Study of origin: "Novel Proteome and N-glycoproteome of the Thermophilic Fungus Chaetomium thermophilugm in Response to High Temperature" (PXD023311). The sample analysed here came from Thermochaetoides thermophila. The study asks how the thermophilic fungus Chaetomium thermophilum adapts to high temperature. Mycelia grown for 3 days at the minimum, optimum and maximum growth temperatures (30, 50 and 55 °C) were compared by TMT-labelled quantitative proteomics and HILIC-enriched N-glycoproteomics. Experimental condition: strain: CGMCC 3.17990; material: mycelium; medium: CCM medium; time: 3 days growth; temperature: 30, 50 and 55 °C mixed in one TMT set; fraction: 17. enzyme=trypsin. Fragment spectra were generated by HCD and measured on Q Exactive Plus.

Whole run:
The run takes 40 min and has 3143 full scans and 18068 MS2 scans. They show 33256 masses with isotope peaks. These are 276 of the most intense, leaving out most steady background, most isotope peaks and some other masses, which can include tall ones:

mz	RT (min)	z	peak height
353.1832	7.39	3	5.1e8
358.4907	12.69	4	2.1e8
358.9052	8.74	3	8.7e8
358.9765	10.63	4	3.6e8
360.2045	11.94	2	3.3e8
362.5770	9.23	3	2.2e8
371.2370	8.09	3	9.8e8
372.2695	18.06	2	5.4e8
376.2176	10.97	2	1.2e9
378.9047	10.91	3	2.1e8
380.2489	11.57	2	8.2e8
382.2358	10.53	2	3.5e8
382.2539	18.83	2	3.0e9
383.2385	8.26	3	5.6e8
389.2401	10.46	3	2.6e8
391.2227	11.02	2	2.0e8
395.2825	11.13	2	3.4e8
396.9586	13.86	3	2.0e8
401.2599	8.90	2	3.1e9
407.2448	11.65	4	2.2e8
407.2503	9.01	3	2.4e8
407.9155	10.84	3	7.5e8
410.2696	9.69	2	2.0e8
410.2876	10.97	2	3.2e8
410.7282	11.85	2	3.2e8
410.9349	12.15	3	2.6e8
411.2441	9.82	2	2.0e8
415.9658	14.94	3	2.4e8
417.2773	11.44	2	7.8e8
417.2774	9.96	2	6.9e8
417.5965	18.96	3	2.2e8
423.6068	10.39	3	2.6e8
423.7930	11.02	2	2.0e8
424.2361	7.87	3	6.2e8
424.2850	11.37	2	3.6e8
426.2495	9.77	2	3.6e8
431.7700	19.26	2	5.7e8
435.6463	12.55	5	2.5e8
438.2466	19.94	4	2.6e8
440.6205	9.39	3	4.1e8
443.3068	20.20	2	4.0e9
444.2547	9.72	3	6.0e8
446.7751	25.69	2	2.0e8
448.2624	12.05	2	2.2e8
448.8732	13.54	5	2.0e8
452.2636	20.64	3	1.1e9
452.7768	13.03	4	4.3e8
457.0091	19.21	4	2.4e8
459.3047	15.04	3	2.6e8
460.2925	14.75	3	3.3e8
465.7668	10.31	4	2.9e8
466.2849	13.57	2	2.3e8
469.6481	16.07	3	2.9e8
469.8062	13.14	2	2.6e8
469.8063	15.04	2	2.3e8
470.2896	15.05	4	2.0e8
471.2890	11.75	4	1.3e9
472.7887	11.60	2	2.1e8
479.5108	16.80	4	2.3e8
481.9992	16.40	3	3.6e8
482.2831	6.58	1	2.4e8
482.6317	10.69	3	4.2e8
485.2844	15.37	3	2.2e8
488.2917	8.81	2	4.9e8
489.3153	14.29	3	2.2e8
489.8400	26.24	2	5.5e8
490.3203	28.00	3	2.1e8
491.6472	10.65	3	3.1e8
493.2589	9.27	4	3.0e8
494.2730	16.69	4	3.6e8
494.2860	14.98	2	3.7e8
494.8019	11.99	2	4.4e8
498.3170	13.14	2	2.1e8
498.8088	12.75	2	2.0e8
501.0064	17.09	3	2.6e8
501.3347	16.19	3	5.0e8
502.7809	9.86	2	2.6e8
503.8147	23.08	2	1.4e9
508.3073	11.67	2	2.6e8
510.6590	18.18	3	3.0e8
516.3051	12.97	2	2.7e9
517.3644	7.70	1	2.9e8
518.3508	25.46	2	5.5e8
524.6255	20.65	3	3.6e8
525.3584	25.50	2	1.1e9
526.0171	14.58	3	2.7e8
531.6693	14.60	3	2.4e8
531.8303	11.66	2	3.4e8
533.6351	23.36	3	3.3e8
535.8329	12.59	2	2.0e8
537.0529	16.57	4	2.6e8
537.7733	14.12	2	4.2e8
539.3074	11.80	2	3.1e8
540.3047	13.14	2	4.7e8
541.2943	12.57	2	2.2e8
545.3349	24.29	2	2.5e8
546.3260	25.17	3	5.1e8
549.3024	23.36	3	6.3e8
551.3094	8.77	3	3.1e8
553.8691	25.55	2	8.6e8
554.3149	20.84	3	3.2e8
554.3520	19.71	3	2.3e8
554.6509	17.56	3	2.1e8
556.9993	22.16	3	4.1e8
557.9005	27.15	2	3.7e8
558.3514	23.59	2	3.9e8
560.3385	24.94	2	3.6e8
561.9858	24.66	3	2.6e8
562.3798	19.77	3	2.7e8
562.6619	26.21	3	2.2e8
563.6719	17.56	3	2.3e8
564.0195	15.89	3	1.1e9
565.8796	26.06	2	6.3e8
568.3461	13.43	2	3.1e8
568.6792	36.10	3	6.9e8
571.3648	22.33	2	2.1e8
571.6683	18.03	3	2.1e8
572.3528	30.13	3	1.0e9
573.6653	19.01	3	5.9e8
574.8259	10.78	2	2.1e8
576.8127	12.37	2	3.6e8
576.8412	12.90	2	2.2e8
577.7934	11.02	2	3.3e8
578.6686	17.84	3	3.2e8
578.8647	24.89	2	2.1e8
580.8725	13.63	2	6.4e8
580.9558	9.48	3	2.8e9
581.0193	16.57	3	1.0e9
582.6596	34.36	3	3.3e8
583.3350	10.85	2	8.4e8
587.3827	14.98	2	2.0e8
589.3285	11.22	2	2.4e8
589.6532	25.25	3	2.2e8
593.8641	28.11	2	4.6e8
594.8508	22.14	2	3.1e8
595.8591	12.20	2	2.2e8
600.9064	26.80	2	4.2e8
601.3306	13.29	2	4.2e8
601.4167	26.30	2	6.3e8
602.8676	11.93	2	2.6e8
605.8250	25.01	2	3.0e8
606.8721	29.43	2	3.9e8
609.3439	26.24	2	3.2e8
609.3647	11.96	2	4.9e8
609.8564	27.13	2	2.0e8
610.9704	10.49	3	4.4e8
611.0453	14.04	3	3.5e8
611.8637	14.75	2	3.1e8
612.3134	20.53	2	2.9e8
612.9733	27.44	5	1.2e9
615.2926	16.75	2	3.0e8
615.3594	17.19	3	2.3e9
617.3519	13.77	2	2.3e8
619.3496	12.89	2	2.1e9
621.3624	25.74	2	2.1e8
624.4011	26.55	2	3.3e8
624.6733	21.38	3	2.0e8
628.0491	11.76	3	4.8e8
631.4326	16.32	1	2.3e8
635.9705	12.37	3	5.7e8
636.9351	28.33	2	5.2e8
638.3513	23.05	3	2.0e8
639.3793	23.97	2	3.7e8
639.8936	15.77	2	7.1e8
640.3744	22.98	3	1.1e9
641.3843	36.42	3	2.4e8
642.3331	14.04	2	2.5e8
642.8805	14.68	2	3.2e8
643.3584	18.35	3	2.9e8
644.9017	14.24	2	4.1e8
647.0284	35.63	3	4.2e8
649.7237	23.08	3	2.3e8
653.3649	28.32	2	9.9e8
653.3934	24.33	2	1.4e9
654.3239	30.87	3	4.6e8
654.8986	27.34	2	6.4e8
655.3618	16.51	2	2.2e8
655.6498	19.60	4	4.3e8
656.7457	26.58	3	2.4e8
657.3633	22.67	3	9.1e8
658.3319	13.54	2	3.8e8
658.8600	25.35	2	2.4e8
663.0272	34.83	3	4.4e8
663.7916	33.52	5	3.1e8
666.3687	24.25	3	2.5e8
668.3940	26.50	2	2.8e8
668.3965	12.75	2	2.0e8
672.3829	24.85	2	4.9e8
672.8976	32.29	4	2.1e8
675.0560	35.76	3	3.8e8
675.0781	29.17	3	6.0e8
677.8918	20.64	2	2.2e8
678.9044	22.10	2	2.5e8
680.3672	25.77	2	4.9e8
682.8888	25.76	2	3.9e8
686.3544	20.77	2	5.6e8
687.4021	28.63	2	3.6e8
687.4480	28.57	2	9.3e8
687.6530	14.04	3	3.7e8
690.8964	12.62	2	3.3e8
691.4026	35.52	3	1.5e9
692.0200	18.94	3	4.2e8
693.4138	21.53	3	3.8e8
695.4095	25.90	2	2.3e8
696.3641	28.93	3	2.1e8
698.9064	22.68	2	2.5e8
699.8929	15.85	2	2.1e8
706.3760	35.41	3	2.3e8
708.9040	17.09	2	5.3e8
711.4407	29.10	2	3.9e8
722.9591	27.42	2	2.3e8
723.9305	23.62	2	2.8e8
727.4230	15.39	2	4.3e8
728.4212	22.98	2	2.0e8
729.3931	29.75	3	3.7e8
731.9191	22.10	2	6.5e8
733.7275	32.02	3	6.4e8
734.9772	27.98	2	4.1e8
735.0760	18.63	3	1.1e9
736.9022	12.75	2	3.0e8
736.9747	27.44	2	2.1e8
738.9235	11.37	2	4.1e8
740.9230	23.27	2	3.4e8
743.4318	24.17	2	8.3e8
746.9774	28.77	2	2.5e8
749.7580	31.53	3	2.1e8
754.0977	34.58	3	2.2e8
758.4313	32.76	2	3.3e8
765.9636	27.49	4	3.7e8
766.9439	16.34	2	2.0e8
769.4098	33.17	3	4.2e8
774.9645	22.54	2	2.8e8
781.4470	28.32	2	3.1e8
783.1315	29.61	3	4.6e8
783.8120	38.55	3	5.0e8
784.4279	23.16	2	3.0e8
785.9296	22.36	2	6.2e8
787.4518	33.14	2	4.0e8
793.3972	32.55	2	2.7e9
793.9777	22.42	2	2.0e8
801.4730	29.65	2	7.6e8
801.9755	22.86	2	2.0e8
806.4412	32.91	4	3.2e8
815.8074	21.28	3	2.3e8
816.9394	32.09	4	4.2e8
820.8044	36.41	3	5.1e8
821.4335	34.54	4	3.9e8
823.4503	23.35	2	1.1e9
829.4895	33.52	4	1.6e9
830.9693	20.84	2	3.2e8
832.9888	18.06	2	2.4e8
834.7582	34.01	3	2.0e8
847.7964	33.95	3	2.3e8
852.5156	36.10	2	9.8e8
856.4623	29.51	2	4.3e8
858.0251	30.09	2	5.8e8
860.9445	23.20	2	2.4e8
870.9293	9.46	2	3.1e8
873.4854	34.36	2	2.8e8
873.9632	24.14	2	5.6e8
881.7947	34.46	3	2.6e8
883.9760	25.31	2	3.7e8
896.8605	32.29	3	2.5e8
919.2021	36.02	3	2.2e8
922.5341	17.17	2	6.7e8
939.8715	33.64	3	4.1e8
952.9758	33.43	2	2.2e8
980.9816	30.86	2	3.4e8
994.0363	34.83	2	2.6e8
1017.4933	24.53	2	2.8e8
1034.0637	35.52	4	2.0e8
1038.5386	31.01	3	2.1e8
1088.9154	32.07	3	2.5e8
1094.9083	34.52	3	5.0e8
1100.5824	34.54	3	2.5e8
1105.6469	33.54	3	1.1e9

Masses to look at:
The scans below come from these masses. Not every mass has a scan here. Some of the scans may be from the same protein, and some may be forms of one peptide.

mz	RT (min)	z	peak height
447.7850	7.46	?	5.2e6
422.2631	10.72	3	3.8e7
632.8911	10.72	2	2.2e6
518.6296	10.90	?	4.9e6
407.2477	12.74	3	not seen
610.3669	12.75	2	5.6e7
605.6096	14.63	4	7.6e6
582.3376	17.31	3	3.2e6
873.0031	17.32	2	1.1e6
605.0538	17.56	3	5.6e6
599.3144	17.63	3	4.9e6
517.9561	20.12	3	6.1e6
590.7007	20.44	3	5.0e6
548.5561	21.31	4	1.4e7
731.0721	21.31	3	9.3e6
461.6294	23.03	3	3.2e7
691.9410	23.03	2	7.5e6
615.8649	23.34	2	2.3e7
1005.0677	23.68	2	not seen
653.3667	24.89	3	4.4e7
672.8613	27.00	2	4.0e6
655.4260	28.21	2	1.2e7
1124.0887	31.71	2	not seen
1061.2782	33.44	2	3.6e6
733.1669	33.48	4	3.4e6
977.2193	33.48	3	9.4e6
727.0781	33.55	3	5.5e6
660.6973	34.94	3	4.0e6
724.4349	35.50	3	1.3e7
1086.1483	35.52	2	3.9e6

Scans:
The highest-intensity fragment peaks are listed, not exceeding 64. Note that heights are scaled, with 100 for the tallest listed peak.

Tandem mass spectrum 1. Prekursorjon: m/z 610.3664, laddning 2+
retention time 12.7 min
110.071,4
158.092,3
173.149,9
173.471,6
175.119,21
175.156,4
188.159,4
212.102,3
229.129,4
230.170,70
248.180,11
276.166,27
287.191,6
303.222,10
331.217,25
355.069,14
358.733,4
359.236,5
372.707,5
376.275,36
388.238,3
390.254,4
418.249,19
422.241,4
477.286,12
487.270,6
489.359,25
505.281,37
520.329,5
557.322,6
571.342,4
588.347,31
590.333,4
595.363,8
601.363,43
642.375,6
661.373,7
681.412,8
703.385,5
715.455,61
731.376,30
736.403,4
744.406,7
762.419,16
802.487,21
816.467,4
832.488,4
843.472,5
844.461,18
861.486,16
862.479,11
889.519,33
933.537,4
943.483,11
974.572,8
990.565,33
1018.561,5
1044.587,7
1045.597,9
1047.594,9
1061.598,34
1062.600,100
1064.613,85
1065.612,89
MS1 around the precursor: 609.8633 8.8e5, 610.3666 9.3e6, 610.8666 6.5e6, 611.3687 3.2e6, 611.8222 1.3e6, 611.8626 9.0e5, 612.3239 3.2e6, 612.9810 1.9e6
Peak assignments: 376.275 (y1 +K[TMT6plex]) | 489.359 (y2 +L) | 715.455 (y4 +PE) | 802.487 (y5 +S) | 889.519 (y6 +S) | 331.217 (b1 +[TMT6plex]-T) | 418.249 (b2 +S) | 505.281 (b3 +S) | 731.376 (b5 +PE) | 844.461 (b6 +L) | 487.270 (b3-H2O) | 303.222 (a1) | 390.254 (a2) | 477.286 (a3) | 703.385 (a5) | 816.467 (a6) | 601.363 (prec-H2O(2+)) | 230.170 (tag ion)
Call: [TMT6plex]-TSSPELK[TMT6plex] (prob. 95%)

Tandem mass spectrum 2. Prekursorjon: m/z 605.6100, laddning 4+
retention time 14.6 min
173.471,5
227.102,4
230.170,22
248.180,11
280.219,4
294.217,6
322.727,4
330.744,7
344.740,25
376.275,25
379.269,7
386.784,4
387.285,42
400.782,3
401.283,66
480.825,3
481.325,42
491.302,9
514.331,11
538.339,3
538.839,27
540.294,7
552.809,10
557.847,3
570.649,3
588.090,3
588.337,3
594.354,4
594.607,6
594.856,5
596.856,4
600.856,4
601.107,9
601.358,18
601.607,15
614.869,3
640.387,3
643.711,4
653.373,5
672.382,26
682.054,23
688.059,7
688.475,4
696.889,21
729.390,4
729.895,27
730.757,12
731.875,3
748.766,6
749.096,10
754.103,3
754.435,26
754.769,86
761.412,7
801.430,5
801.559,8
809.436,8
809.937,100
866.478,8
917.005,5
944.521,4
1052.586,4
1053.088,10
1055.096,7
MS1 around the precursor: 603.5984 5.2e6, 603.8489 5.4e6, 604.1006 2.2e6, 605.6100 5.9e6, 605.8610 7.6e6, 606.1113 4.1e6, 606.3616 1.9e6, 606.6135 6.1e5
Peak assignments: 376.275 (y1 +K[TMT6plex]) | 491.302 (y2 +D) | 481.325 (y4(2+) +K[TMT6plex]L) | 538.839 (y5(2+) +D) | 653.373 (y7(2+) +ND) | 696.889 (y8(2+) +S) | 761.412 (y9(2+) +E) | 809.937 (y10(2+) +P) | 540.294 (y10(3+)) | 866.478 (y11(2+) +L) | 917.005 (y12(2+) +T) | 294.217 (b1(2+) +[TMT6plex]-K[TMT6plex]) | 688.475 (b2 +T) | 344.740 (b2(2+)) | 801.559 (b3 +L) | 401.283 (b3(2+)) | 514.331 (b5(2+) +PE) | 557.847 (b6(2+) +S) | 614.869 (b7(2+) +N) | 672.382 (b8(2+) +D) | 729.895 (b9(2+) +D) | 643.711 (b11(3+) +K[TMT6plex]L) | 682.054 (b12(3+) +D) | 801.430 (y10-NH3(2+)) | 601.107 (prec-H2O(4+)) | 601.358 (prec-NH3(4+)) | 227.102 (int. PE) | 230.170 (tag ion) | 601.607 (prec-NH3(4+) iso1)
Call: [TMT6plex]-K[TMT6plex]TLPESNDDK[TMT6plex]LDK[TMT6plex] (prob. 99%)

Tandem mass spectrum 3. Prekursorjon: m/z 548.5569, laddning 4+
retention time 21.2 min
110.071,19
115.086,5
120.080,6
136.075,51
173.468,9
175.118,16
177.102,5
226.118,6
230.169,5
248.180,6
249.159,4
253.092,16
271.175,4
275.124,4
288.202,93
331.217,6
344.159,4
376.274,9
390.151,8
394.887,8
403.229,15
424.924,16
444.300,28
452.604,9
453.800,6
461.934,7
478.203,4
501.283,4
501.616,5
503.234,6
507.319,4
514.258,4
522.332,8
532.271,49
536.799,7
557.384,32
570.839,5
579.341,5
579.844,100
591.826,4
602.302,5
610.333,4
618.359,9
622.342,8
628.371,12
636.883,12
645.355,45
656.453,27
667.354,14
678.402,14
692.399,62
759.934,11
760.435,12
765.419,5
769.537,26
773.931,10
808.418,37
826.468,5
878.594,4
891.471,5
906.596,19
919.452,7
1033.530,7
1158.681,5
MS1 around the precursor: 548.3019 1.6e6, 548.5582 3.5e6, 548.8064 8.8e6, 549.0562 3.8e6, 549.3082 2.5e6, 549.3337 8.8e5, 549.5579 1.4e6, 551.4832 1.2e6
Peak assignments: 175.118 (y1 +R) | 288.202 (y2 +I) | 403.229 (y3 +D) | 532.271 (y4 +E) | 645.355 (y5 +L) | 808.418 (y6 +Y) | 1033.530 (y8 +PQ) | 331.217 (b1 +[TMT6plex]-T) | 444.300 (b2 +L) | 557.384 (b3 +I) | 656.453 (b4 +V) | 769.537 (b5 +I) | 906.596 (b6 +H) | 453.800 (b6(2+)) | 522.332 (b7(2+) +H) | 1158.681 (b8 +D) | 579.844 (b8(2+)) | 628.371 (b9(2+) +P) | 692.399 (b10(2+) +Q) | 461.934 (b10(3+)) | 773.931 (b11(2+) +Y) | 271.175 (y2-NH3) | 514.258 (y4-H2O) | 919.452 (y7-NH3) | 570.839 (b8-H2O(2+)) | 765.419 (b11-NH3(2+)) | 226.118 (int. PQ) | 253.092 (int. HD) | 275.124 (int. HH) | 390.151 (int. HHD) | 478.203 (int. HDPQ) | 503.234 (int. IHHD) | 110.071 (imm. H) | 136.075 (imm. Y) | 230.169 (tag ion)
Call: [TMT6plex]-TLIVIHHDPQYLEDIR (prob. 99%)

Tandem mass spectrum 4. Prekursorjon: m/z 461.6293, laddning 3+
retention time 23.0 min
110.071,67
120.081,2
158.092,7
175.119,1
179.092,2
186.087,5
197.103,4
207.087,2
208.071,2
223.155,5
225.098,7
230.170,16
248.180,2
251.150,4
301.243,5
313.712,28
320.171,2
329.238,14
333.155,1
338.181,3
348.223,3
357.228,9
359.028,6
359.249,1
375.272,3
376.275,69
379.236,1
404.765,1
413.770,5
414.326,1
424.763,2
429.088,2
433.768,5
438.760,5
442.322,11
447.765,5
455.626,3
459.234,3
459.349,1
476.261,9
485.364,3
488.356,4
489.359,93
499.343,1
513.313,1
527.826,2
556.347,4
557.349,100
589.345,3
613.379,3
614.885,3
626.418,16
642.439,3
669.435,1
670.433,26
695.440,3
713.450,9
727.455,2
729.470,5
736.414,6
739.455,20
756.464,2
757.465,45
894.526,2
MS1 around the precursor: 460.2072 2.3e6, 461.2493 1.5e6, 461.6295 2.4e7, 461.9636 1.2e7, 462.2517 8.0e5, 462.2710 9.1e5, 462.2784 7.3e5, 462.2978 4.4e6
Peak assignments: 376.275 (y1 +K[TMT6plex]) | 489.359 (y2 +L) | 626.418 (y3 +H) | 313.712 (y3(2+)) | 713.450 (y4 +S) | 357.228 (y4(2+)) | 413.770 (y5(2+) +I) | 527.826 (y7(2+) +ID) | 329.238 (b1 +[TMT6plex]-V) | 442.322 (b2 +I) | 557.349 (b3 +D) | 670.433 (b4 +I) | 757.465 (b5 +S) | 894.526 (b6 +H) | 447.765 (b6(2+)) | 359.249 (y1-NH3) | 695.440 (y4-H2O) | 348.223 (y4-H2O(2+)) | 404.765 (y5-H2O(2+)) | 739.455 (b5-H2O) | 438.760 (b6-H2O(2+)) | 301.243 (a1) | 414.326 (a2) | 642.439 (a4) | 729.470 (a5) | 455.626 (prec-H2O(3+)) | 197.103 (int. SH-CO) | 207.087 (int. SH-H2O) | 223.155 (int. HL-CO) | 225.098 (int. SH) | 251.150 (int. HL) | 320.171 (int. ISH-H2O) | 338.181 (int. ISH) | 110.071 (imm. H) | 230.170 (tag ion)
Call: [TMT6plex]-VIDISHLK[TMT6plex] (prob. 99%)

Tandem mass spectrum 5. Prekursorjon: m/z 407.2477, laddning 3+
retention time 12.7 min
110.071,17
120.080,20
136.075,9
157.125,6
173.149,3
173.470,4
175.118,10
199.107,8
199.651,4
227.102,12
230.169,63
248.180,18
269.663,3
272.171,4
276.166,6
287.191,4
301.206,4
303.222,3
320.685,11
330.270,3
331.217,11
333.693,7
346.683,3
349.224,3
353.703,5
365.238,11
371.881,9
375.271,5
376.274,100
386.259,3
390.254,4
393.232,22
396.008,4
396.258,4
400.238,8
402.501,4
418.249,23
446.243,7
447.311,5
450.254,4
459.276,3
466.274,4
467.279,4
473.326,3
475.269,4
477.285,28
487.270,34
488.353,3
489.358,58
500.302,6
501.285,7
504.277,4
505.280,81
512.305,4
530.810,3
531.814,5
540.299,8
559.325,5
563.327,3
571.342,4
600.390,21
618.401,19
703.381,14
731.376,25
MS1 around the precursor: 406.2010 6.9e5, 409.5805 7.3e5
Same neutral mass as scan 1, at another charge and at about the same time. The peaks in common include scan 1's b1, b2, b3, b5, y1 and y2.
Peak assignments: 376.274 (y1 +K[TMT6plex]) | 489.358 (y2 +L) | 618.401 (y3 +E) | 331.217 (b1 +[TMT6plex]-T) | 418.249 (b2 +S) | 505.280 (b3 +S) | 731.376 (b5 +PE) | 600.390 (y3-H2O) | 349.224 (y4-H2O(2+)) | 393.232 (y5-NH3(2+)) | 400.238 (b2-H2O) | 487.270 (b3-H2O) | 303.222 (a1) | 390.254 (a2) | 477.285 (a3) | 703.381 (a5) | 199.107 (int. PE-CO) | 227.102 (int. PE) | 230.169 (tag ion)
Call: [TMT6plex]-TSSPELK[TMT6plex] (prob. 98%)

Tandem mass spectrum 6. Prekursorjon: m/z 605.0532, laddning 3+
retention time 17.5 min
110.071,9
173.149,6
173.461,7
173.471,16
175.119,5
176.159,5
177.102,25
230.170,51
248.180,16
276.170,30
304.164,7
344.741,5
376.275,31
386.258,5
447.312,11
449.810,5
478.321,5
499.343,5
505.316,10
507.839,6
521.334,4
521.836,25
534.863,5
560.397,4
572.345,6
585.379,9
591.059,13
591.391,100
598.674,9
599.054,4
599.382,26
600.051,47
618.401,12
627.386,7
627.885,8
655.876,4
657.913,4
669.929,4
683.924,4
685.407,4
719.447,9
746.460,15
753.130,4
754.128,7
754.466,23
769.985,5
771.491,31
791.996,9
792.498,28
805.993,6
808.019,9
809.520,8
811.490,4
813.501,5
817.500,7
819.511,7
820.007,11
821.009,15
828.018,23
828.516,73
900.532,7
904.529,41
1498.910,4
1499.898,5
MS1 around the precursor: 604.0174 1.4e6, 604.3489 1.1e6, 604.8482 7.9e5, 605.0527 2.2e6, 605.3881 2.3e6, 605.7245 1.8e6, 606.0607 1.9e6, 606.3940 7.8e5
Peak assignments: 376.275 (y1 +K[TMT6plex]) | 447.312 (y2 +A) | 560.397 (y3 +L) | 771.491 (y5 +PN) | 657.913 (y7(2+) +K[TMT6plex]E[Carbamidomethyl]) | 386.258 (b2 +[TMT6plex]-GV) | 499.343 (b3 +L) | 521.836 (b5(2+) +K[TMT6plex]E[Carbamidomethyl]) | 627.386 (b7(2+) +PN) | 683.924 (b8(2+) +L) | 719.447 (b9(2+) +A) | 754.466 (y5-NH3) | 599.054 (prec-H2O(3+)) | 599.382 (prec-NH3(3+)) | 230.170 (tag ion) | 627.885 (b7(2+) iso1)
Call: [TMT6plex]-GVLK[TMT6plex]E[Carbamidomethyl]PNLAK[TMT6plex] (prob. 90%)

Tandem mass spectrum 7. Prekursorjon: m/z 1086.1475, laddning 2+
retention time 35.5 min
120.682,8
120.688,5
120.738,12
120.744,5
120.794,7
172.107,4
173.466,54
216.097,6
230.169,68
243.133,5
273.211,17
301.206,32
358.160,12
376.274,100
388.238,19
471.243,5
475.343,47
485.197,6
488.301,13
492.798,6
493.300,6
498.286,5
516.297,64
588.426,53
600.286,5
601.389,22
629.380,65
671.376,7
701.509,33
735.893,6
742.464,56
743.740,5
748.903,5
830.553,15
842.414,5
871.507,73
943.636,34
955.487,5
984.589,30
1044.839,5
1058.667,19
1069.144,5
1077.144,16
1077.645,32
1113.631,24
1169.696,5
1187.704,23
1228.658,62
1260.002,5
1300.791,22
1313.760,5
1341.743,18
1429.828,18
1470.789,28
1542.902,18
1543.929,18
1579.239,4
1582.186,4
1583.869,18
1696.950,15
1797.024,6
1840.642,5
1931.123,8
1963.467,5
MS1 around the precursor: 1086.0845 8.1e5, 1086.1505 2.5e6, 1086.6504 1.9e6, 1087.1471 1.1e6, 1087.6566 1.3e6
Peak assignments: 376.274 (y1 +K[TMT6plex]) | 475.343 (y2 +V) | 588.426 (y3 +L) | 701.509 (y4 +I) | 830.553 (y5 +E) | 943.636 (y6 +L) | 1058.667 (y7 +D) | 1187.704 (y8 +E) | 1300.791 (y9 +L) | 1429.828 (y10 +E) | 1542.902 (y11 +L) | 301.206 (b1 +[TMT6plex]-A) | 388.238 (b2 +S) | 516.297 (b3 +Q) | 629.380 (b4 +I) | 742.464 (b5 +L) | 871.507 (b6 +E) | 984.589 (b7 +L) | 1113.631 (b8 +E) | 1228.658 (b9 +D) | 1341.743 (b10 +L) | 1470.789 (b11 +E) | 1583.869 (b12 +I) | 1696.950 (b13 +L) | 1169.696 (y8-H2O) | 498.286 (b3-H2O) | 273.211 (a1) | 488.301 (a3) | 601.389 (a4) | 1077.144 (prec-H2O(2+)) | 216.097 (int. SQ) | 243.133 (int. LE) | 358.160 (int. LED) | 471.243 (int. LEDL) | 230.169 (tag ion) | 1077.645 (prec-H2O(2+) iso1)
Call: [TMT6plex]-ASQILELEDLEILVK[TMT6plex] (prob. 99%)

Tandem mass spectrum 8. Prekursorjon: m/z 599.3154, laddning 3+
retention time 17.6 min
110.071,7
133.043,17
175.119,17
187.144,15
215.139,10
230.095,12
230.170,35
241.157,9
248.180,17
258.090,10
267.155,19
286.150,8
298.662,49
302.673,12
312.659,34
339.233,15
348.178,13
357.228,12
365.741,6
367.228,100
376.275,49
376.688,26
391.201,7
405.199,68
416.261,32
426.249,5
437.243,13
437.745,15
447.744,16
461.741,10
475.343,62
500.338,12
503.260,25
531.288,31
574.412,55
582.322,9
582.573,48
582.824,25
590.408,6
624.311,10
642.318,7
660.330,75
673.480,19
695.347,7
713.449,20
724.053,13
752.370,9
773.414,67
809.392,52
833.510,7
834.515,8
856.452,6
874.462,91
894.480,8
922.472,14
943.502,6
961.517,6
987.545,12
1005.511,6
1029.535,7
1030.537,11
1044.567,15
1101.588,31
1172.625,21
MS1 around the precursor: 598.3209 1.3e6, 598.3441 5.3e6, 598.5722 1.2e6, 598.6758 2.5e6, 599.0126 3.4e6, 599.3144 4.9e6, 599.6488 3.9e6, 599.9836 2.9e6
Peak assignments: 175.119 (y1 +R) | 416.261 (y3 +IQ) | 531.288 (y4 +D) | 660.330 (y5 +E) | 773.414 (y6 +L) | 874.462 (y7 +T) | 987.545 (y8 +L) | 1044.567 (y9 +G) | 1101.588 (y10 +G) | 1172.625 (y11 +A) | 367.228 (b1 +[TMT6plex]-H) | 624.311 (b3 +PC[Carbamidomethyl]) | 312.659 (b3(2+)) | 695.347 (b4 +A) | 348.178 (b4(2+)) | 752.370 (b5 +G) | 376.688 (b5(2+)) | 809.392 (b6 +G) | 405.199 (b6(2+)) | 922.472 (b7 +L) | 461.741 (b7(2+)) | 286.150 (y2-NH3) | 642.318 (y5-H2O) | 856.452 (y7-H2O) | 1005.511 (b8-H2O) | 503.260 (b8-H2O(2+)) | 339.233 (a1) | 894.480 (a7) | 187.144 (int. LT-CO) | 215.139 (int. LT) | 230.095 (int. PC[Carbamidomethyl]-CO) | 258.090 (int. PC[Carbamidomethyl]) | 110.071 (imm. H) | 133.043 (imm. C(cam)) | 230.170 (tag ion)
Call: [TMT6plex]-HPC[Carbamidomethyl]AGGLTLEDIQR (prob. 99%)

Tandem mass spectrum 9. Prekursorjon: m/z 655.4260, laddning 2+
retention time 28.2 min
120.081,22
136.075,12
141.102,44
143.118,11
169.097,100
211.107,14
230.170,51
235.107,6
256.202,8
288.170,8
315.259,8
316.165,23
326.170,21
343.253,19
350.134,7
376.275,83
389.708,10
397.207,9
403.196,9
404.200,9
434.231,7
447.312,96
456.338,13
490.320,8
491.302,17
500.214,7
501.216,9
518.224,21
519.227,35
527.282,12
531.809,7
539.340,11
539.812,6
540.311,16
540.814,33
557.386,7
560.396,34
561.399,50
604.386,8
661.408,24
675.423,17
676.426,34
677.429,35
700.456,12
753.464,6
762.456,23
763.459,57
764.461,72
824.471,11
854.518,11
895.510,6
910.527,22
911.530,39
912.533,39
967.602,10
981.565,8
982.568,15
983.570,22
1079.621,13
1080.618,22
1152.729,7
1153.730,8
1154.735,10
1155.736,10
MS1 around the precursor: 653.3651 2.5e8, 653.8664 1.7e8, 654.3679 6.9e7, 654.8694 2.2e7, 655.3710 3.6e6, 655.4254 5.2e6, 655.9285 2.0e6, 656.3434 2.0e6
Peak assignments: 376.275 (y1 +K[TMT6plex]) | 539.340 (y2 +Y) | 753.464 (y4 +TL) | 854.518 (y5 +T) | 967.602 (y6 +L) | 343.253 (b1 +[TMT6plex]-L) | 456.338 (b2 +L) | 557.386 (b3 +T) | 315.259 (a1) | 136.075 (imm. Y) | 230.170 (tag ion)
Call: [TMT6plex]-LLTTLYK[TMT6plex] (prob. 90%)

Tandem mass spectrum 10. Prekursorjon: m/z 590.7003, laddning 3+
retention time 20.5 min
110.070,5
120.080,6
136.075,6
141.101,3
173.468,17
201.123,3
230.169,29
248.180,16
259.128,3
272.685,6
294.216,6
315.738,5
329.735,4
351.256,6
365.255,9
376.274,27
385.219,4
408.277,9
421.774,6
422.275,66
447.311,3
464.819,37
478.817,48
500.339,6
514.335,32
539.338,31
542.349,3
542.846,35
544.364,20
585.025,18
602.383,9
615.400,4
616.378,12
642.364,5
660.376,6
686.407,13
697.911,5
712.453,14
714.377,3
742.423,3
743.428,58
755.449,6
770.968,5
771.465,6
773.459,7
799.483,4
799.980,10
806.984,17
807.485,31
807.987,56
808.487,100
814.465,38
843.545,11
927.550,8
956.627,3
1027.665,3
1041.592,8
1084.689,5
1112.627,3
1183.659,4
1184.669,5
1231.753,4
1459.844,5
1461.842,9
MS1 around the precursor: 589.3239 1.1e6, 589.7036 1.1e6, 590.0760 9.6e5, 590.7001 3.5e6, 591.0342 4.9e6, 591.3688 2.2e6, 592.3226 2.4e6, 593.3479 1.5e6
Peak assignments: 376.274 (y1 +K[TMT6plex]) | 539.338 (y2 +Y) | 686.407 (y3 +F) | 743.428 (y4 +G) | 814.465 (y5 +A) | 927.550 (y6 +L) | 1041.592 (y7 +N) | 1112.627 (y8 +A) | 1183.659 (y9 +A) | 294.216 (b1(2+) +[TMT6plex]-K[TMT6plex]) | 329.735 (b2(2+) +A) | 365.255 (b3(2+) +A) | 843.545 (b4 +N) | 422.275 (b4(2+)) | 956.627 (b5 +L) | 478.817 (b5(2+)) | 1027.665 (b6 +A) | 514.335 (b6(2+)) | 1084.689 (b7 +G) | 542.846 (b7(2+)) | 1231.753 (b8 +F) | 616.378 (b8(2+)) | 697.911 (b9(2+) +Y) | 585.025 (prec-NH3(3+)) | 120.080 (imm. F) | 136.075 (imm. Y) | 230.169 (tag ion) | 1184.669 (y9 iso1)
Call: [TMT6plex]-K[TMT6plex]AANLAGFYK[TMT6plex] (prob. 99%)

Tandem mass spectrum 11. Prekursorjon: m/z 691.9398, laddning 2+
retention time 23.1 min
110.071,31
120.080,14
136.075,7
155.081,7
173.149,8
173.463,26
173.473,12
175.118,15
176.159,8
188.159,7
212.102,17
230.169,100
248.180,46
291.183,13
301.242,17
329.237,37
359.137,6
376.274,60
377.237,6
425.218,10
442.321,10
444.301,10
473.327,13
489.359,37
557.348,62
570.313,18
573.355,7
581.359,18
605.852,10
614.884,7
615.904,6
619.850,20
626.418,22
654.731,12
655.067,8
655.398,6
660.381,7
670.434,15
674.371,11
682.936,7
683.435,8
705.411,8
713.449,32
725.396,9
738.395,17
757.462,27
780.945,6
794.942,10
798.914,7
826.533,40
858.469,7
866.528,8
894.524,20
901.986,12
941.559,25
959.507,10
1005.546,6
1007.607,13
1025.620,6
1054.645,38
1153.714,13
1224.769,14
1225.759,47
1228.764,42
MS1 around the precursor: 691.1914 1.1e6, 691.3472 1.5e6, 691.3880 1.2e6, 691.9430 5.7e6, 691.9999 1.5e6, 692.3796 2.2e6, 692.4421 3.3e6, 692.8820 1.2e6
The same neutral mass as scan 4, at another charge and at about the same time. The peaks in common include scan 4's b3, b4, b5, b6, y1, y2, y3 and y4.
Peak assignments: 376.274 (y1 +K[TMT6plex]) | 489.359 (y2 +L) | 626.418 (y3 +H) | 713.449 (y4 +S) | 826.533 (y5 +I) | 941.559 (y6 +D) | 1054.645 (y7 +I) | 329.237 (b1 +[TMT6plex]-V) | 442.321 (b2 +I) | 557.348 (b3 +D) | 670.434 (b4 +I) | 757.462 (b5 +S) | 894.524 (b6 +H) | 1007.607 (b7 +L) | 301.242 (a1) | 866.528 (a6) | 682.936 (prec-H2O(2+)) | 110.071 (imm. H) | 230.169 (tag ion) | 683.435 (prec-H2O(2+) iso1)
Call: [TMT6plex]-VIDISHLK[TMT6plex] (prob. 99%)

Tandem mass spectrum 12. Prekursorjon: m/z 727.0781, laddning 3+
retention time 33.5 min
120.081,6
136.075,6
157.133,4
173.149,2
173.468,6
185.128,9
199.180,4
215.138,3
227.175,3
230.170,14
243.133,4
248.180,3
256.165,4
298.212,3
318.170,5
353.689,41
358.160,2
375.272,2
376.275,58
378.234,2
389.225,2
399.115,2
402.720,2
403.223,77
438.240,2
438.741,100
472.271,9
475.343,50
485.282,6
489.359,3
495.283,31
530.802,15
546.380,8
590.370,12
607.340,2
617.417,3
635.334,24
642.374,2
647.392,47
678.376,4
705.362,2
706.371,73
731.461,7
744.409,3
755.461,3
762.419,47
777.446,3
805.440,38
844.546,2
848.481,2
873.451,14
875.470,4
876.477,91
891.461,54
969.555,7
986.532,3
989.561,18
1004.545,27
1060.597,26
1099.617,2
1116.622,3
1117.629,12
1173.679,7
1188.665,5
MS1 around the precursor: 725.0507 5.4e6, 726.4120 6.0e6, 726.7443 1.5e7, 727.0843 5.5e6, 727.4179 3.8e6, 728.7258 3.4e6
Peak assignments: 376.275 (y1 +K[TMT6plex]) | 475.343 (y2 +V) | 590.370 (y3 +D) | 647.392 (y4 +G) | 762.419 (y5 +D) | 891.461 (y6 +E) | 1004.545 (y7 +L) | 1117.629 (y8 +L) | 1188.665 (y9 +A) | 472.271 (b3 +[TMT6plex]-GGQ) | 635.334 (b4 +Y) | 706.371 (b5 +A) | 805.440 (b6 +V) | 876.477 (b7 +A) | 989.561 (b8 +L) | 1060.597 (b9 +A) | 1173.679 (b10 +L) | 744.409 (y5-H2O) | 873.451 (y6-H2O) | 986.532 (y7-H2O) | 1099.617 (y8-H2O) | 642.374 (y10-H2O(2+)) | 607.340 (a4) | 678.376 (a5) | 777.446 (a6) | 848.481 (a7) | 157.133 (int. AL-CO) | 185.128 (int. AL) | 199.180 (int. LL-CO) | 215.138 (int. LE-CO) | 227.175 (int. LL) | 243.133 (int. LE) | 256.165 (int. ALA) | 298.212 (int. LAL) | 358.160 (int. LED) | 136.075 (imm. Y) | 230.170 (tag ion)
Call: [TMT6plex]-GGQYAVALALLEDGDVK[TMT6plex] isolated at M+2 (prob. 99%)

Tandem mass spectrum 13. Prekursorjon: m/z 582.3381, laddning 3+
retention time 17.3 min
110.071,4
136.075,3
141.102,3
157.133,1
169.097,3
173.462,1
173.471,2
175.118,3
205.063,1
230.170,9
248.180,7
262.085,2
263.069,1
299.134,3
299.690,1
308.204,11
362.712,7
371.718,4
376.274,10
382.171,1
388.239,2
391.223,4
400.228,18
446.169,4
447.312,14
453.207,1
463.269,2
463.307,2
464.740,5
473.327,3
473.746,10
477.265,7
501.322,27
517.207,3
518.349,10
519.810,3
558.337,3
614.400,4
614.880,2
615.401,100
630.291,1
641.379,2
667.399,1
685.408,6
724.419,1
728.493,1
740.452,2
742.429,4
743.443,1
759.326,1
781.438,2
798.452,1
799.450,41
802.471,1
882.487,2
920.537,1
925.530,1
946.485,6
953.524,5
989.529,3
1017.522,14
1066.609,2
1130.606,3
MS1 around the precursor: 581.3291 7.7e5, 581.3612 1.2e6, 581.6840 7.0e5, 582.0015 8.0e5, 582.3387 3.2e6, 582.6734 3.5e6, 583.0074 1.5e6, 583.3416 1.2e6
Peak assignments: 376.274 (y1 +K[TMT6plex]) | 447.312 (y2 +A) | 518.349 (y3 +A) | 615.401 (y4 +P) | 308.204 (y4(2+)) | 388.239 (b2 +[TMT6plex]-SA) | 501.322 (b3 +L) | 685.408 (b5 +PS) | 742.429 (b6 +G) | 799.450 (b7 +G) | 946.485 (b8 +M[Oxidation]) | 1017.522 (b9 +A) | 1130.606 (b10 +I) | 299.690 (y4-NH3(2+)) | 667.399 (b5-H2O) | 724.419 (b6-H2O) | 781.438 (b7-H2O) | 882.487 (b8-CH4SO) | 953.524 (b9-CH4SO) | 1066.609 (b10-CH4SO) | 473.327 (a3) | 989.529 (a9) | 141.102 (int. PA-CO) | 169.097 (int. PA) | 205.063 (int. GM[Oxidation]) | 262.085 (int. GGM[Oxidation]) | 299.134 (int. PSGG) | 446.169 (int. PSGGM[Oxidation]) | 517.207 (int. PSGGM[Oxidation]A) | 230.170 (tag ion)
Call: [TMT6plex]-SALPSGGM[Oxidation]AIPAAK[TMT6plex] (prob. 99%)

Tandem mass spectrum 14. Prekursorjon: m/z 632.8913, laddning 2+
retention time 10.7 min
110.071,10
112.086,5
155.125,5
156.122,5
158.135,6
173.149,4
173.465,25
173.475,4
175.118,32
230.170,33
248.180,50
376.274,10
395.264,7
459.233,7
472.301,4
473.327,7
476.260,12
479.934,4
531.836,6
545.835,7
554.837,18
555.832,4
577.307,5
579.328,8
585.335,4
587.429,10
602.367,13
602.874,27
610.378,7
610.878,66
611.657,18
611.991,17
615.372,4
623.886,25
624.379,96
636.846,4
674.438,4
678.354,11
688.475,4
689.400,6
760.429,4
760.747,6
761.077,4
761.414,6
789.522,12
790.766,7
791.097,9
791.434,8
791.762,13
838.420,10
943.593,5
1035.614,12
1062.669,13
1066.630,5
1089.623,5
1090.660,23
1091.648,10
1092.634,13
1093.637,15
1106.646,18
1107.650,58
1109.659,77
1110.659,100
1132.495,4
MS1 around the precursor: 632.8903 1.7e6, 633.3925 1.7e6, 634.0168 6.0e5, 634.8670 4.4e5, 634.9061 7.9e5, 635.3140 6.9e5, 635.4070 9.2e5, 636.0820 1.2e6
Peak assignments: 175.118 (y1 +R) | 476.260 (y4 +PGF) | 577.307 (y5 +T) | 678.354 (y6 +T) | 587.429 (b1 +[TMT6plex]-K[TMT6plex]) | 688.475 (b2 +T) | 789.522 (b3 +T) | 943.593 (b5 +PG) | 472.301 (b5(2+)) | 1090.660 (b6 +F) | 545.835 (b6(2+)) | 459.233 (y4-NH3) | 1062.669 (a6) | 623.886 (prec-H2O(2+)) | 624.379 (prec-NH3(2+)) | 112.086 (imm. R-NH3) | 230.170 (tag ion)
Call: [TMT6plex]-K[TMT6plex]TTPGFR (prob. 95%)

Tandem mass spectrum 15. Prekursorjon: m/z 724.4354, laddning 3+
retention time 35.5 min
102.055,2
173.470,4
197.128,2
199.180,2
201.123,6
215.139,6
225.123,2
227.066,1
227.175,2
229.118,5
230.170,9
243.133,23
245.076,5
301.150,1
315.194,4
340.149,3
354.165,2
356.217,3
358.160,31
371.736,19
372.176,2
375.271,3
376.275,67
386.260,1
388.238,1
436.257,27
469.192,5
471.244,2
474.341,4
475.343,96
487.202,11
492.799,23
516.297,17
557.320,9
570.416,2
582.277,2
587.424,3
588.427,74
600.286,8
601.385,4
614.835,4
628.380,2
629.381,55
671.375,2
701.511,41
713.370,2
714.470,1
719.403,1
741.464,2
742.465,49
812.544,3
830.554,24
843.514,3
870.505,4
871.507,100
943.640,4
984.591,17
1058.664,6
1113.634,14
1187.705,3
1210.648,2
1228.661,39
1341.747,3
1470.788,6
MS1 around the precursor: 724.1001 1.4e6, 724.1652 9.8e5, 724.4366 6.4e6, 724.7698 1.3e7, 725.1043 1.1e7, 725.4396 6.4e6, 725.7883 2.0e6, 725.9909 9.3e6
Same neutral mass as scan 7, in a different charge state and at about the same time. Shared peaks include scan 7's y1, y2, y3, y4, y5, y6, y7 and y8.
Peak assignments: 376.275 (y1 +K[TMT6plex]) | 475.343 (y2 +V) | 588.427 (y3 +L) | 701.511 (y4 +I) | 830.554 (y5 +E) | 943.640 (y6 +L) | 1058.664 (y7 +D) | 1187.705 (y8 +E) | 388.238 (b2 +[TMT6plex]-AS) | 516.297 (b3 +Q) | 629.381 (b4 +I) | 742.465 (b5 +L) | 871.507 (b6 +E) | 984.591 (b7 +L) | 1113.634 (b8 +E) | 1228.661 (b9 +D) | 1341.747 (b10 +L) | 1470.788 (b11 +E) | 570.416 (y3-H2O) | 812.544 (y5-H2O) | 1210.648 (b9-H2O) | 601.385 (a4) | 714.470 (a5) | 843.514 (a6) | 199.180 (int. IL-CO) | 201.123 (int. DL-CO) | 215.139 (int. LE-CO) | 225.123 (int. LE-H2O) | 227.066 (int. ED-H2O) | 227.175 (int. IL) | 229.118 (int. DL) | 243.133 (int. LE) | 245.076 (int. ED) | 340.149 (int. LED-H2O) | 354.165 (int. ELE-H2O) | 356.217 (int. ILE) | 358.160 (int. LED) | 372.176 (int. ELE) | 471.244 (int. LEDL) | 487.202 (int. ELED) | 102.055 (imm. E) | 230.170 (tag ion)
Call: [TMT6plex]-ASQILELEDLEILVK[TMT6plex] (prob. 99%)

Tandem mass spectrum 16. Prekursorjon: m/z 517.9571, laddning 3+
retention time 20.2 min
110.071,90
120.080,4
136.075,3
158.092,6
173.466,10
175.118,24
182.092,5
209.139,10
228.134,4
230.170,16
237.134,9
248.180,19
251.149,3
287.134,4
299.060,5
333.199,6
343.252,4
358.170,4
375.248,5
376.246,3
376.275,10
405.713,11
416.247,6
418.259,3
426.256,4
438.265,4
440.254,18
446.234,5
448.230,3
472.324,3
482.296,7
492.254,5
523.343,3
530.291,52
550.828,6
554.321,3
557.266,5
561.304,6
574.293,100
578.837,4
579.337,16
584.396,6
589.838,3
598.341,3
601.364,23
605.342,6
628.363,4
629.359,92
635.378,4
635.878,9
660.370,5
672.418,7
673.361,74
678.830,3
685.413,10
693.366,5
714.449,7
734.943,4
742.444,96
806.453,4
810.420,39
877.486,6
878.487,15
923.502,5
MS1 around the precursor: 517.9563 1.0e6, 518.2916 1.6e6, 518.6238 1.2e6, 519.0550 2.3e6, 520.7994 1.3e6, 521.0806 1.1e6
Peak assignments: 175.118 (y1 +R) | 446.234 (y4 +AAE) | 574.293 (y6 +GA) | 673.361 (y7 +V) | 810.420 (y8 +H) | 405.713 (y8(2+)) | 923.502 (y9 +I) | 416.247 (b1 +[TMT6plex]-W) | 530.291 (b2 +N) | 629.359 (b3 +V) | 742.444 (b4 +I) | 440.254 (b5(2+) +H) | 158.092 (y1-NH3) | 287.134 (y2-NH3) | 358.170 (y3-NH3) | 557.266 (y6-NH3) | 601.364 (a3) | 714.449 (a4) | 209.139 (int. HV-CO) | 228.134 (int. VGA) | 237.134 (int. HV) | 251.149 (int. IH) | 110.071 (imm. H) | 230.170 (tag ion)
Call: [TMT6plex]-WNVIHVGAAAER (prob. 99%)

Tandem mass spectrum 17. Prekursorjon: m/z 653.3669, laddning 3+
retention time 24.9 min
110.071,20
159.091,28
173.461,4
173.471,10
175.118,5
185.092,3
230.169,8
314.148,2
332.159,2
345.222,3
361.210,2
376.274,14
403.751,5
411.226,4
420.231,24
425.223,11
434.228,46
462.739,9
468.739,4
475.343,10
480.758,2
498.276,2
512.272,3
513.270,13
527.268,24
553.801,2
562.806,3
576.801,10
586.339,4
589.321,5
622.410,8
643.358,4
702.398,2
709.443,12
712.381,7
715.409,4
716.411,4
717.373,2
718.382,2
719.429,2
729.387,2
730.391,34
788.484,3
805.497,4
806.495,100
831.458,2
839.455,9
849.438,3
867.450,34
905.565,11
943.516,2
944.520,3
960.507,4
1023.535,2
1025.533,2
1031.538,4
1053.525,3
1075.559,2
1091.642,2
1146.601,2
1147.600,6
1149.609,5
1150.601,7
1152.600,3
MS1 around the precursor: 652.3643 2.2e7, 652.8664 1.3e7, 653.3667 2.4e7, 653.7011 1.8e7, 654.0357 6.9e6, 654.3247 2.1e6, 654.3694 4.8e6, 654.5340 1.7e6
Peak assignments: 376.274 (y1 +K[TMT6plex]) | 475.343 (y2 +V) | 622.410 (y3 +F) | 709.443 (y4 +S) | 806.495 (y5 +P) | 403.751 (y5(2+)) | 905.565 (y6 +V) | 1091.642 (y7 +W) | 586.339 (b3 +[TMT6plex]-NIE) | 643.358 (b4 +G) | 730.391 (b5 +S) | 867.450 (b6 +H) | 434.228 (b6(2+)) | 1053.525 (b7 +W) | 527.268 (b7(2+)) | 1152.600 (b8 +V) | 576.801 (b8(2+)) | 788.484 (y5-H2O) | 712.381 (b5-H2O) | 849.438 (b6-H2O) | 425.223 (b6-H2O(2+)) | 702.398 (a5) | 839.455 (a6) | 1025.533 (a7) | 185.092 (int. PS) | 314.148 (int. PSF-H2O) | 332.159 (int. PSF) | 110.071 (imm. H) | 159.091 (imm. W) | 230.169 (tag ion)
Call: [TMT6plex]-NIEGSHWVPSFVK[TMT6plex] (prob. 99%)

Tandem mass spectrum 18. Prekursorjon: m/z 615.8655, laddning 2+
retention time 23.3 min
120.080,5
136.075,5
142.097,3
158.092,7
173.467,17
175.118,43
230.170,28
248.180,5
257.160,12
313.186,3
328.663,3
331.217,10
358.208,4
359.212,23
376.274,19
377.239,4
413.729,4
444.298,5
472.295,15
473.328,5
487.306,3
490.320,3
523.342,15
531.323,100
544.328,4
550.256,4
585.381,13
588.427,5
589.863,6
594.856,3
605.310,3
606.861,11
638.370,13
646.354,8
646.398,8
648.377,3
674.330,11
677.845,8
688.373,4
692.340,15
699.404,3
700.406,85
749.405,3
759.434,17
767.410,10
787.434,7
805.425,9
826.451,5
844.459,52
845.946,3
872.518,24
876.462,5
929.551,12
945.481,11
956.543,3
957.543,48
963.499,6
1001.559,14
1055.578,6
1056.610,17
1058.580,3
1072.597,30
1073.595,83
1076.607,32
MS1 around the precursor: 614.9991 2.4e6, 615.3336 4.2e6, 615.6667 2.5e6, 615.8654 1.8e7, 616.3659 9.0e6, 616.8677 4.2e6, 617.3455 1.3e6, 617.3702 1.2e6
Peak assignments: 175.118 (y1 +R) | 531.323 (y5) | 646.354 (y6 +D) | 759.434 (y7 +L) | 872.518 (y8 +L) | 359.212 (b1 +[TMT6plex]-E) | 472.295 (b2 +L) | 585.381 (b3 +L) | 700.406 (b4 +D) | 787.434 (b5 +S) | 844.459 (b6 +G) | 957.543 (b7 +L) | 1056.610 (b8 +V) | 158.092 (y1-NH3) | 257.160 (y2-NH3) | 826.451 (b6-H2O) | 331.217 (a1) | 929.551 (a7) | 606.861 (prec-H2O(2+)) | 230.170 (tag ion)
Call: [TMT6plex]-ELLDSGLVR (prob. 99%)

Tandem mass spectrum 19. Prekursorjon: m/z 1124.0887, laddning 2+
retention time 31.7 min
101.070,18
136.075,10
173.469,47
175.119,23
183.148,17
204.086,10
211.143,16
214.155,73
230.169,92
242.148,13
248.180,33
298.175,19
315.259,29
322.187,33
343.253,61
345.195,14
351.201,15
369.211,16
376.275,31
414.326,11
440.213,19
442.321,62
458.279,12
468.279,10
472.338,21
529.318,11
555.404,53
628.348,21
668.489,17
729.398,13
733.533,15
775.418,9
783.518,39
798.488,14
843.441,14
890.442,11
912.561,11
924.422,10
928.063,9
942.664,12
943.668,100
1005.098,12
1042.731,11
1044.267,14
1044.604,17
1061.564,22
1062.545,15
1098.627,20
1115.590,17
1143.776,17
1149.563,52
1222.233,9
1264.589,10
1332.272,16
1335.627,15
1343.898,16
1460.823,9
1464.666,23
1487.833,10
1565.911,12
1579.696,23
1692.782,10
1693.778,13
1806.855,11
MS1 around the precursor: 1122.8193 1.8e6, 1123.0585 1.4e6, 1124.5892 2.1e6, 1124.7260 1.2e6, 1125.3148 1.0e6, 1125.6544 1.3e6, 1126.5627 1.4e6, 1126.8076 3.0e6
Peak assignments: 175.119 (y1 +R) | 1149.563 (y11) | 1264.589 (y12 +D) | 1335.627 (y13 +A) | 1464.666 (y14 +E) | 1579.696 (y15 +D) | 1692.782 (y16 +L) | 343.253 (b1 +[TMT6plex]-I) | 442.321 (b2 +V) | 555.404 (b3 +I) | 668.489 (b4 +L) | 783.518 (b5 +D) | 912.561 (b6 +E) | 1098.627 (b8 +AD) | 315.259 (a1) | 414.326 (a2) | 101.070 (imm. Q) | 230.169 (tag ion) | 1693.778 (y16 iso1)
Call: [TMT6plex]-IVILDEADSMTSGAQQALR (prob. 99%)

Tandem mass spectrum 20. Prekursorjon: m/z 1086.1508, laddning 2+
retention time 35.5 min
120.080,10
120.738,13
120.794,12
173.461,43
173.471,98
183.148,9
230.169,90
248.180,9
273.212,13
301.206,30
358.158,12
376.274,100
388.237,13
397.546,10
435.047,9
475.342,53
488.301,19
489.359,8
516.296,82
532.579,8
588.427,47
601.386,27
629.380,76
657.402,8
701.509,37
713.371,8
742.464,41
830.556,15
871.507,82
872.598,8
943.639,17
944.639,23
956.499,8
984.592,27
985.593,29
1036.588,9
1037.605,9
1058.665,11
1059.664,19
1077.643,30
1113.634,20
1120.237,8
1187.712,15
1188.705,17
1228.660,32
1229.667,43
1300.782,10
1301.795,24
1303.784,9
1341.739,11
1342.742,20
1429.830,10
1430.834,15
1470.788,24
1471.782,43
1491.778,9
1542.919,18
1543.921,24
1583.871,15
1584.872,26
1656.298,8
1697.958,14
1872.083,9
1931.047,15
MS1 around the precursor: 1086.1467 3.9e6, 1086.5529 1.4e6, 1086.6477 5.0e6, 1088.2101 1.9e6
Same neutral mass as scan 15, in a different charge state and at about the same time. Shared peaks include scan 15's y1, y2, y3, y4, y5, y6, y7 and y8.
Peak assignments: 376.274 (y1 +K[TMT6plex]) | 475.342 (y2 +V) | 588.427 (y3 +L) | 701.509 (y4 +I) | 830.556 (y5 +E) | 943.639 (y6 +L) | 1058.665 (y7 +D) | 1187.712 (y8 +E) | 1300.782 (y9 +L) | 1429.830 (y10 +E) | 1542.919 (y11 +L) | 301.206 (b1 +[TMT6plex]-A) | 388.237 (b2 +S) | 516.296 (b3 +Q) | 629.380 (b4 +I) | 742.464 (b5 +L) | 871.507 (b6 +E) | 984.592 (b7 +L) | 1113.634 (b8 +E) | 1228.660 (b9 +D) | 1341.739 (b10 +L) | 1470.788 (b11 +E) | 1583.871 (b12 +I) | 273.212 (a1) | 488.301 (a3) | 601.386 (a4) | 1077.643 (prec-NH3(2+)) | 358.158 (int. LED) | 230.169 (tag ion) | 985.593 (b7 iso1) | 1188.705 (y8 iso1) | 1229.667 (b9 iso1) | 1430.834 (y10 iso1) | 1543.921 (y11 iso1) | 1584.872 (b12 iso1)
Call: [TMT6plex]-ASQILELEDLEILVK[TMT6plex] (prob. 99%)

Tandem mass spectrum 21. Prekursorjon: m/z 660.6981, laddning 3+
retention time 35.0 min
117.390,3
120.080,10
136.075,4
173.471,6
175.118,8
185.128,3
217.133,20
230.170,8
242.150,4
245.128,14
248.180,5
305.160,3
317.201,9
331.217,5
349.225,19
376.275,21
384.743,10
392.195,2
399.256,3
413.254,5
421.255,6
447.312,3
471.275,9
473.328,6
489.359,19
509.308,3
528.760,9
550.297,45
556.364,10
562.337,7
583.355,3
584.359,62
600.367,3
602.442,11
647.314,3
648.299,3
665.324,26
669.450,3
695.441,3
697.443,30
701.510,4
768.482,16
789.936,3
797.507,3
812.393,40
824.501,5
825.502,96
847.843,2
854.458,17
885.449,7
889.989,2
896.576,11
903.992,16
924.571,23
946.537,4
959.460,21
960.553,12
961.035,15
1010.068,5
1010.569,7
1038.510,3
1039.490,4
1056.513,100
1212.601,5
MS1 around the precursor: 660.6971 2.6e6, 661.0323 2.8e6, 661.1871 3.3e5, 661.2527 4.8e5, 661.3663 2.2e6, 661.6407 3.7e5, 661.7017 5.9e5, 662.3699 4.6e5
Peak assignments: 175.118 (y1 +R) | 421.255 (y3 +VF) | 550.297 (y4 +E) | 665.324 (y5 +N[Deamidated]) | 812.393 (y6 +F) | 959.460 (y7 +F) | 1056.513 (y8 +P) | 528.760 (y8(2+)) | 1212.601 (y10 +GV) | 317.201 (b1 +[TMT6plex]-S) | 471.275 (b3 +PG) | 584.359 (b4 +I) | 697.443 (b5 +L) | 768.482 (b6 +A) | 825.502 (b7 +G) | 924.571 (b8 +V) | 305.160 (y2-NH3) | 647.314 (y5-H2O) | 648.299 (y5-NH3) | 1038.510 (y8-H2O) | 1039.490 (y8-NH3) | 556.364 (a4) | 669.450 (a5) | 797.507 (a7) | 896.576 (a8) | 185.128 (int. LA) | 217.133 (int. PF-CO) | 242.150 (int. LAG) | 245.128 (int. PF) | 392.195 (int. PFF) | 509.308 (int. PGILAG) | 120.080 (imm. F) | 230.170 (tag ion)
Call: [TMT6plex]-SPGILAGVPFFN[Deamidated]EVFR (prob. 99%)

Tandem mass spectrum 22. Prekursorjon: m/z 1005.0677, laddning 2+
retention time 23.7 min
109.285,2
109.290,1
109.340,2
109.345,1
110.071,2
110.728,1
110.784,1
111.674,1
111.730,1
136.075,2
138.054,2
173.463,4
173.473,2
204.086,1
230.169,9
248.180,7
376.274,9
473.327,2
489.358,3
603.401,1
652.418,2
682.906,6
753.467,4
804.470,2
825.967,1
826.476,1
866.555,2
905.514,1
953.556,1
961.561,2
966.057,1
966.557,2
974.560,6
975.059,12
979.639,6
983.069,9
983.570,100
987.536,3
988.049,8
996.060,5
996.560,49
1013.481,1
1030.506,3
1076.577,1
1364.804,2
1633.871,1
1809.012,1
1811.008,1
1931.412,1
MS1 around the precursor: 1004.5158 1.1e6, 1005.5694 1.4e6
Peak assignments: nothing assigned
Call: unknown

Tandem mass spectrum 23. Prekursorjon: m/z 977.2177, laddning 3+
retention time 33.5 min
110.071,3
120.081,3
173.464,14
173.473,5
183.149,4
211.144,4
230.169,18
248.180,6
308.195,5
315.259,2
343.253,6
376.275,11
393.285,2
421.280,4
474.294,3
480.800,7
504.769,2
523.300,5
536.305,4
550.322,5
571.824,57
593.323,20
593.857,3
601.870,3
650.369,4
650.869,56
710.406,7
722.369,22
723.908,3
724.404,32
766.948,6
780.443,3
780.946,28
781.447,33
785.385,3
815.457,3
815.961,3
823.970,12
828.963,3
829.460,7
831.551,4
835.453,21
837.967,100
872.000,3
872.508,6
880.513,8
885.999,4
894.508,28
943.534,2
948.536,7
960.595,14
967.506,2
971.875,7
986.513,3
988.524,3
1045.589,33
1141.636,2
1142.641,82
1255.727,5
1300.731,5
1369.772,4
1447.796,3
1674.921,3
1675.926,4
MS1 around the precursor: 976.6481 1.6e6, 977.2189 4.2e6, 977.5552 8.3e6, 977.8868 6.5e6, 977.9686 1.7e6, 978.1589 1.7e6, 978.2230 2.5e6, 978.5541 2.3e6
Peak assignments: 376.275 (y1 +K[TMT6plex]) | 536.305 (y2 +C[Carbamidomethyl]) | 593.323 (y3 +G) | 722.369 (y4 +E) | 835.453 (y5 +L) | 948.536 (y6 +L) | 1045.589 (y7 +P) | 523.300 (y7(2+)) | 1142.641 (y8 +P) | 571.824 (y8(2+)) | 1255.727 (y9 +L) | 1369.772 (y10 +N) | 815.457 (y12(2+) +FL) | 343.253 (b1 +[TMT6plex]-L) | 474.294 (b2 +M) | 831.551 (b3 +K[TMT6plex]) | 960.595 (b4 +E) | 480.800 (b4(2+)) | 1300.731 (b7 +PQD) | 650.869 (b7(2+)) | 1447.796 (b8 +F) | 724.404 (b8(2+)) | 780.946 (b9(2+) +L) | 1674.921 (b10 +N) | 837.967 (b10(2+)) | 894.508 (b11(2+) +L) | 828.963 (b10-H2O(2+)) | 829.460 (b10-NH3(2+)) | 885.999 (b11-NH3(2+)) | 315.259 (a1) | 183.149 (int. LP-CO) | 211.144 (int. LP) | 308.195 (int. LPP) | 421.280 (int. LPPL) | 550.322 (int. PPLLE) | 120.081 (imm. F) | 230.169 (tag ion) | 781.447 (b9(2+) iso1) | 815.961 (y12(2+) iso1) | 1675.926 (b10 iso1)
Call: [TMT6plex]-LMK[TMT6plex]EPQDFLNLPPLLEGC[Carbamidomethyl]K[TMT6plex] (prob. 99%)

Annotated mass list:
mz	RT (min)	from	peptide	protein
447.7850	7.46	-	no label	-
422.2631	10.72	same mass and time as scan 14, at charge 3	[TMT6plex]-K[TMT6plex]TTPGFR	Nicotinate-nucleotide pyrophosphorylase [carboxylating] (G0S1U1)
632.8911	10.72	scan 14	[TMT6plex]-K[TMT6plex]TTPGFR	Nicotinate-nucleotide pyrophosphorylase [carboxylating] (G0S1U1)
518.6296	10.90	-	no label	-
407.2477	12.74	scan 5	[TMT6plex]-TSSPELK[TMT6plex]	Uncharacterized protein (G0SHG1)
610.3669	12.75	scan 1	[TMT6plex]-TSSPELK[TMT6plex]	Uncharacterized protein (G0SHG1)
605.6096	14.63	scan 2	[TMT6plex]-K[TMT6plex]TLPESNDDK[TMT6plex]LDK[TMT6plex]	Uncharacterized protein (G0S7X0)
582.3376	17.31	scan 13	[TMT6plex]-SALPSGGM[Oxidation]AIPAAK[TMT6plex]	Arginine biosynthesis bifunctional protein ArgJ, mitochondrial (G0SGJ3)
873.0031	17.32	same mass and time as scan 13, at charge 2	[TMT6plex]-SALPSGGM[Oxidation]AIPAAK[TMT6plex]	Arginine biosynthesis bifunctional protein ArgJ, mitochondrial (G0SGJ3)
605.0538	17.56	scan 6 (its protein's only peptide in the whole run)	[TMT6plex]-GVLK[TMT6plex]E[Carbamidomethyl]PNLAK[TMT6plex]	Peptidase C14 caspase domain-containing protein (G0SI51) (rests on one peptide)
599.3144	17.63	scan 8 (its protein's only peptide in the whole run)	[TMT6plex]-HPC[Carbamidomethyl]AGGLTLEDIQR	UDENN domain-containing protein (G0S3W3) (rests on one peptide)
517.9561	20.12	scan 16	[TMT6plex]-WNVIHVGAAAER	Uncharacterized protein (G0SBB5)
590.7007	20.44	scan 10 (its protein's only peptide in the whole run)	[TMT6plex]-K[TMT6plex]AANLAGFYK[TMT6plex]	DUF895 domain membrane protein (G0S1X3) (rests on one peptide)
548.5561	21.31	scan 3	[TMT6plex]-TLIVIHHDPQYLEDIR	Isoleucine--tRNA ligase, cytoplasmic (G0RYN8)
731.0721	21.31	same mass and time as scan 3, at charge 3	[TMT6plex]-TLIVIHHDPQYLEDIR	Isoleucine--tRNA ligase, cytoplasmic (G0RYN8)
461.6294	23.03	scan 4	[TMT6plex]-VIDISHLK[TMT6plex]	Uncharacterized protein (G0S7X0)
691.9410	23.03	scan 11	[TMT6plex]-VIDISHLK[TMT6plex]	Uncharacterized protein (G0S7X0)
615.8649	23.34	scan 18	[TMT6plex]-ELLDSGLVR	Uncharacterized protein (G0SBB5)
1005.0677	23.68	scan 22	no label	-
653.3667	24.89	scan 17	[TMT6plex]-NIEGSHWVPSFVK[TMT6plex]	Isoleucine--tRNA ligase, cytoplasmic (G0RYN8)
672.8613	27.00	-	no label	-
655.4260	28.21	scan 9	[TMT6plex]-LLTTLYK[TMT6plex]	Isoleucine--tRNA ligase, cytoplasmic (G0RYN8)
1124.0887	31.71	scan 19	[TMT6plex]-IVILDEADSMTSGAQQALR	Arginine biosynthesis bifunctional protein ArgJ, mitochondrial (G0SGJ3)
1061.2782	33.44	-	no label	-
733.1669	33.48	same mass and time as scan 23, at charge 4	[TMT6plex]-LMK[TMT6plex]EPQDFLNLPPLLEGC[Carbamidomethyl]K[TMT6plex]	Uncharacterized protein (G0SHG1)
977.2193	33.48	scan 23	[TMT6plex]-LMK[TMT6plex]EPQDFLNLPPLLEGC[Carbamidomethyl]K[TMT6plex]	Uncharacterized protein (G0SHG1)
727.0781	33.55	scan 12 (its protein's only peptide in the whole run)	[TMT6plex]-GGQYAVALALLEDGDVK[TMT6plex] isolated at M+2	3'(2'),5'-bisphosphate nucleotidase (G0S8U6) (rests on one peptide)
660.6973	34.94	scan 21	[TMT6plex]-SPGILAGVPFFN[Deamidated]EVFR	Nicotinate-nucleotide pyrophosphorylase [carboxylating] (G0S1U1)
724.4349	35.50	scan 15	[TMT6plex]-ASQILELEDLEILVK[TMT6plex]	Arginine biosynthesis bifunctional protein ArgJ, mitochondrial (G0SGJ3)
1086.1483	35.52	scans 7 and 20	[TMT6plex]-ASQILELEDLEILVK[TMT6plex]	Arginine biosynthesis bifunctional protein ArgJ, mitochondrial (G0SGJ3)

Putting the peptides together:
- Scans 1, 5 and 23: 2 peptides of Uncharacterized protein (CTHT_0069900, G0SHG1, Chaetomium thermophilum). These scans cover residues 51-57 and 127-145 of its 394 residues.
- Scans 2, 4 and 11: 2 peptides of Uncharacterized protein (CTHT_0037280, G0S7X0, Chaetomium thermophilum). These scans cover residues 127-134 and 356-368 of its 391 residues.
- Scans 3, 9 and 17: 3 peptides of Isoleucine--tRNA ligase, cytoplasmic (CTHT_0007350, G0RYN8, Chaetomium thermophilum). These scans cover residues 256-262, 425-437 and 846-861 of its 2313 residues.
- Scans 7, 13, 15, 19 and 20: 3 peptides of Arginine biosynthesis bifunctional protein ArgJ, mitochondrial (CTHT_0066530, G0SGJ3, Chaetomium thermophilum). These scans cover residues 50-63, 447-461 and 580-598 of its 803 residues.
- Scans 14 and 21: 2 peptides of Nicotinate-nucleotide pyrophosphorylase [carboxylating] (CTHT_0014810, G0S1U1, Chaetomium thermophilum). These scans cover residues 942-957 and 1034-1040 of its 1194 residues.
- Scans 16 and 18: 2 peptides of Uncharacterized protein (CTHT_0049630, G0SBB5, Chaetomium thermophilum). These scans cover residues 485-493 and 513-524 of its 585 residues.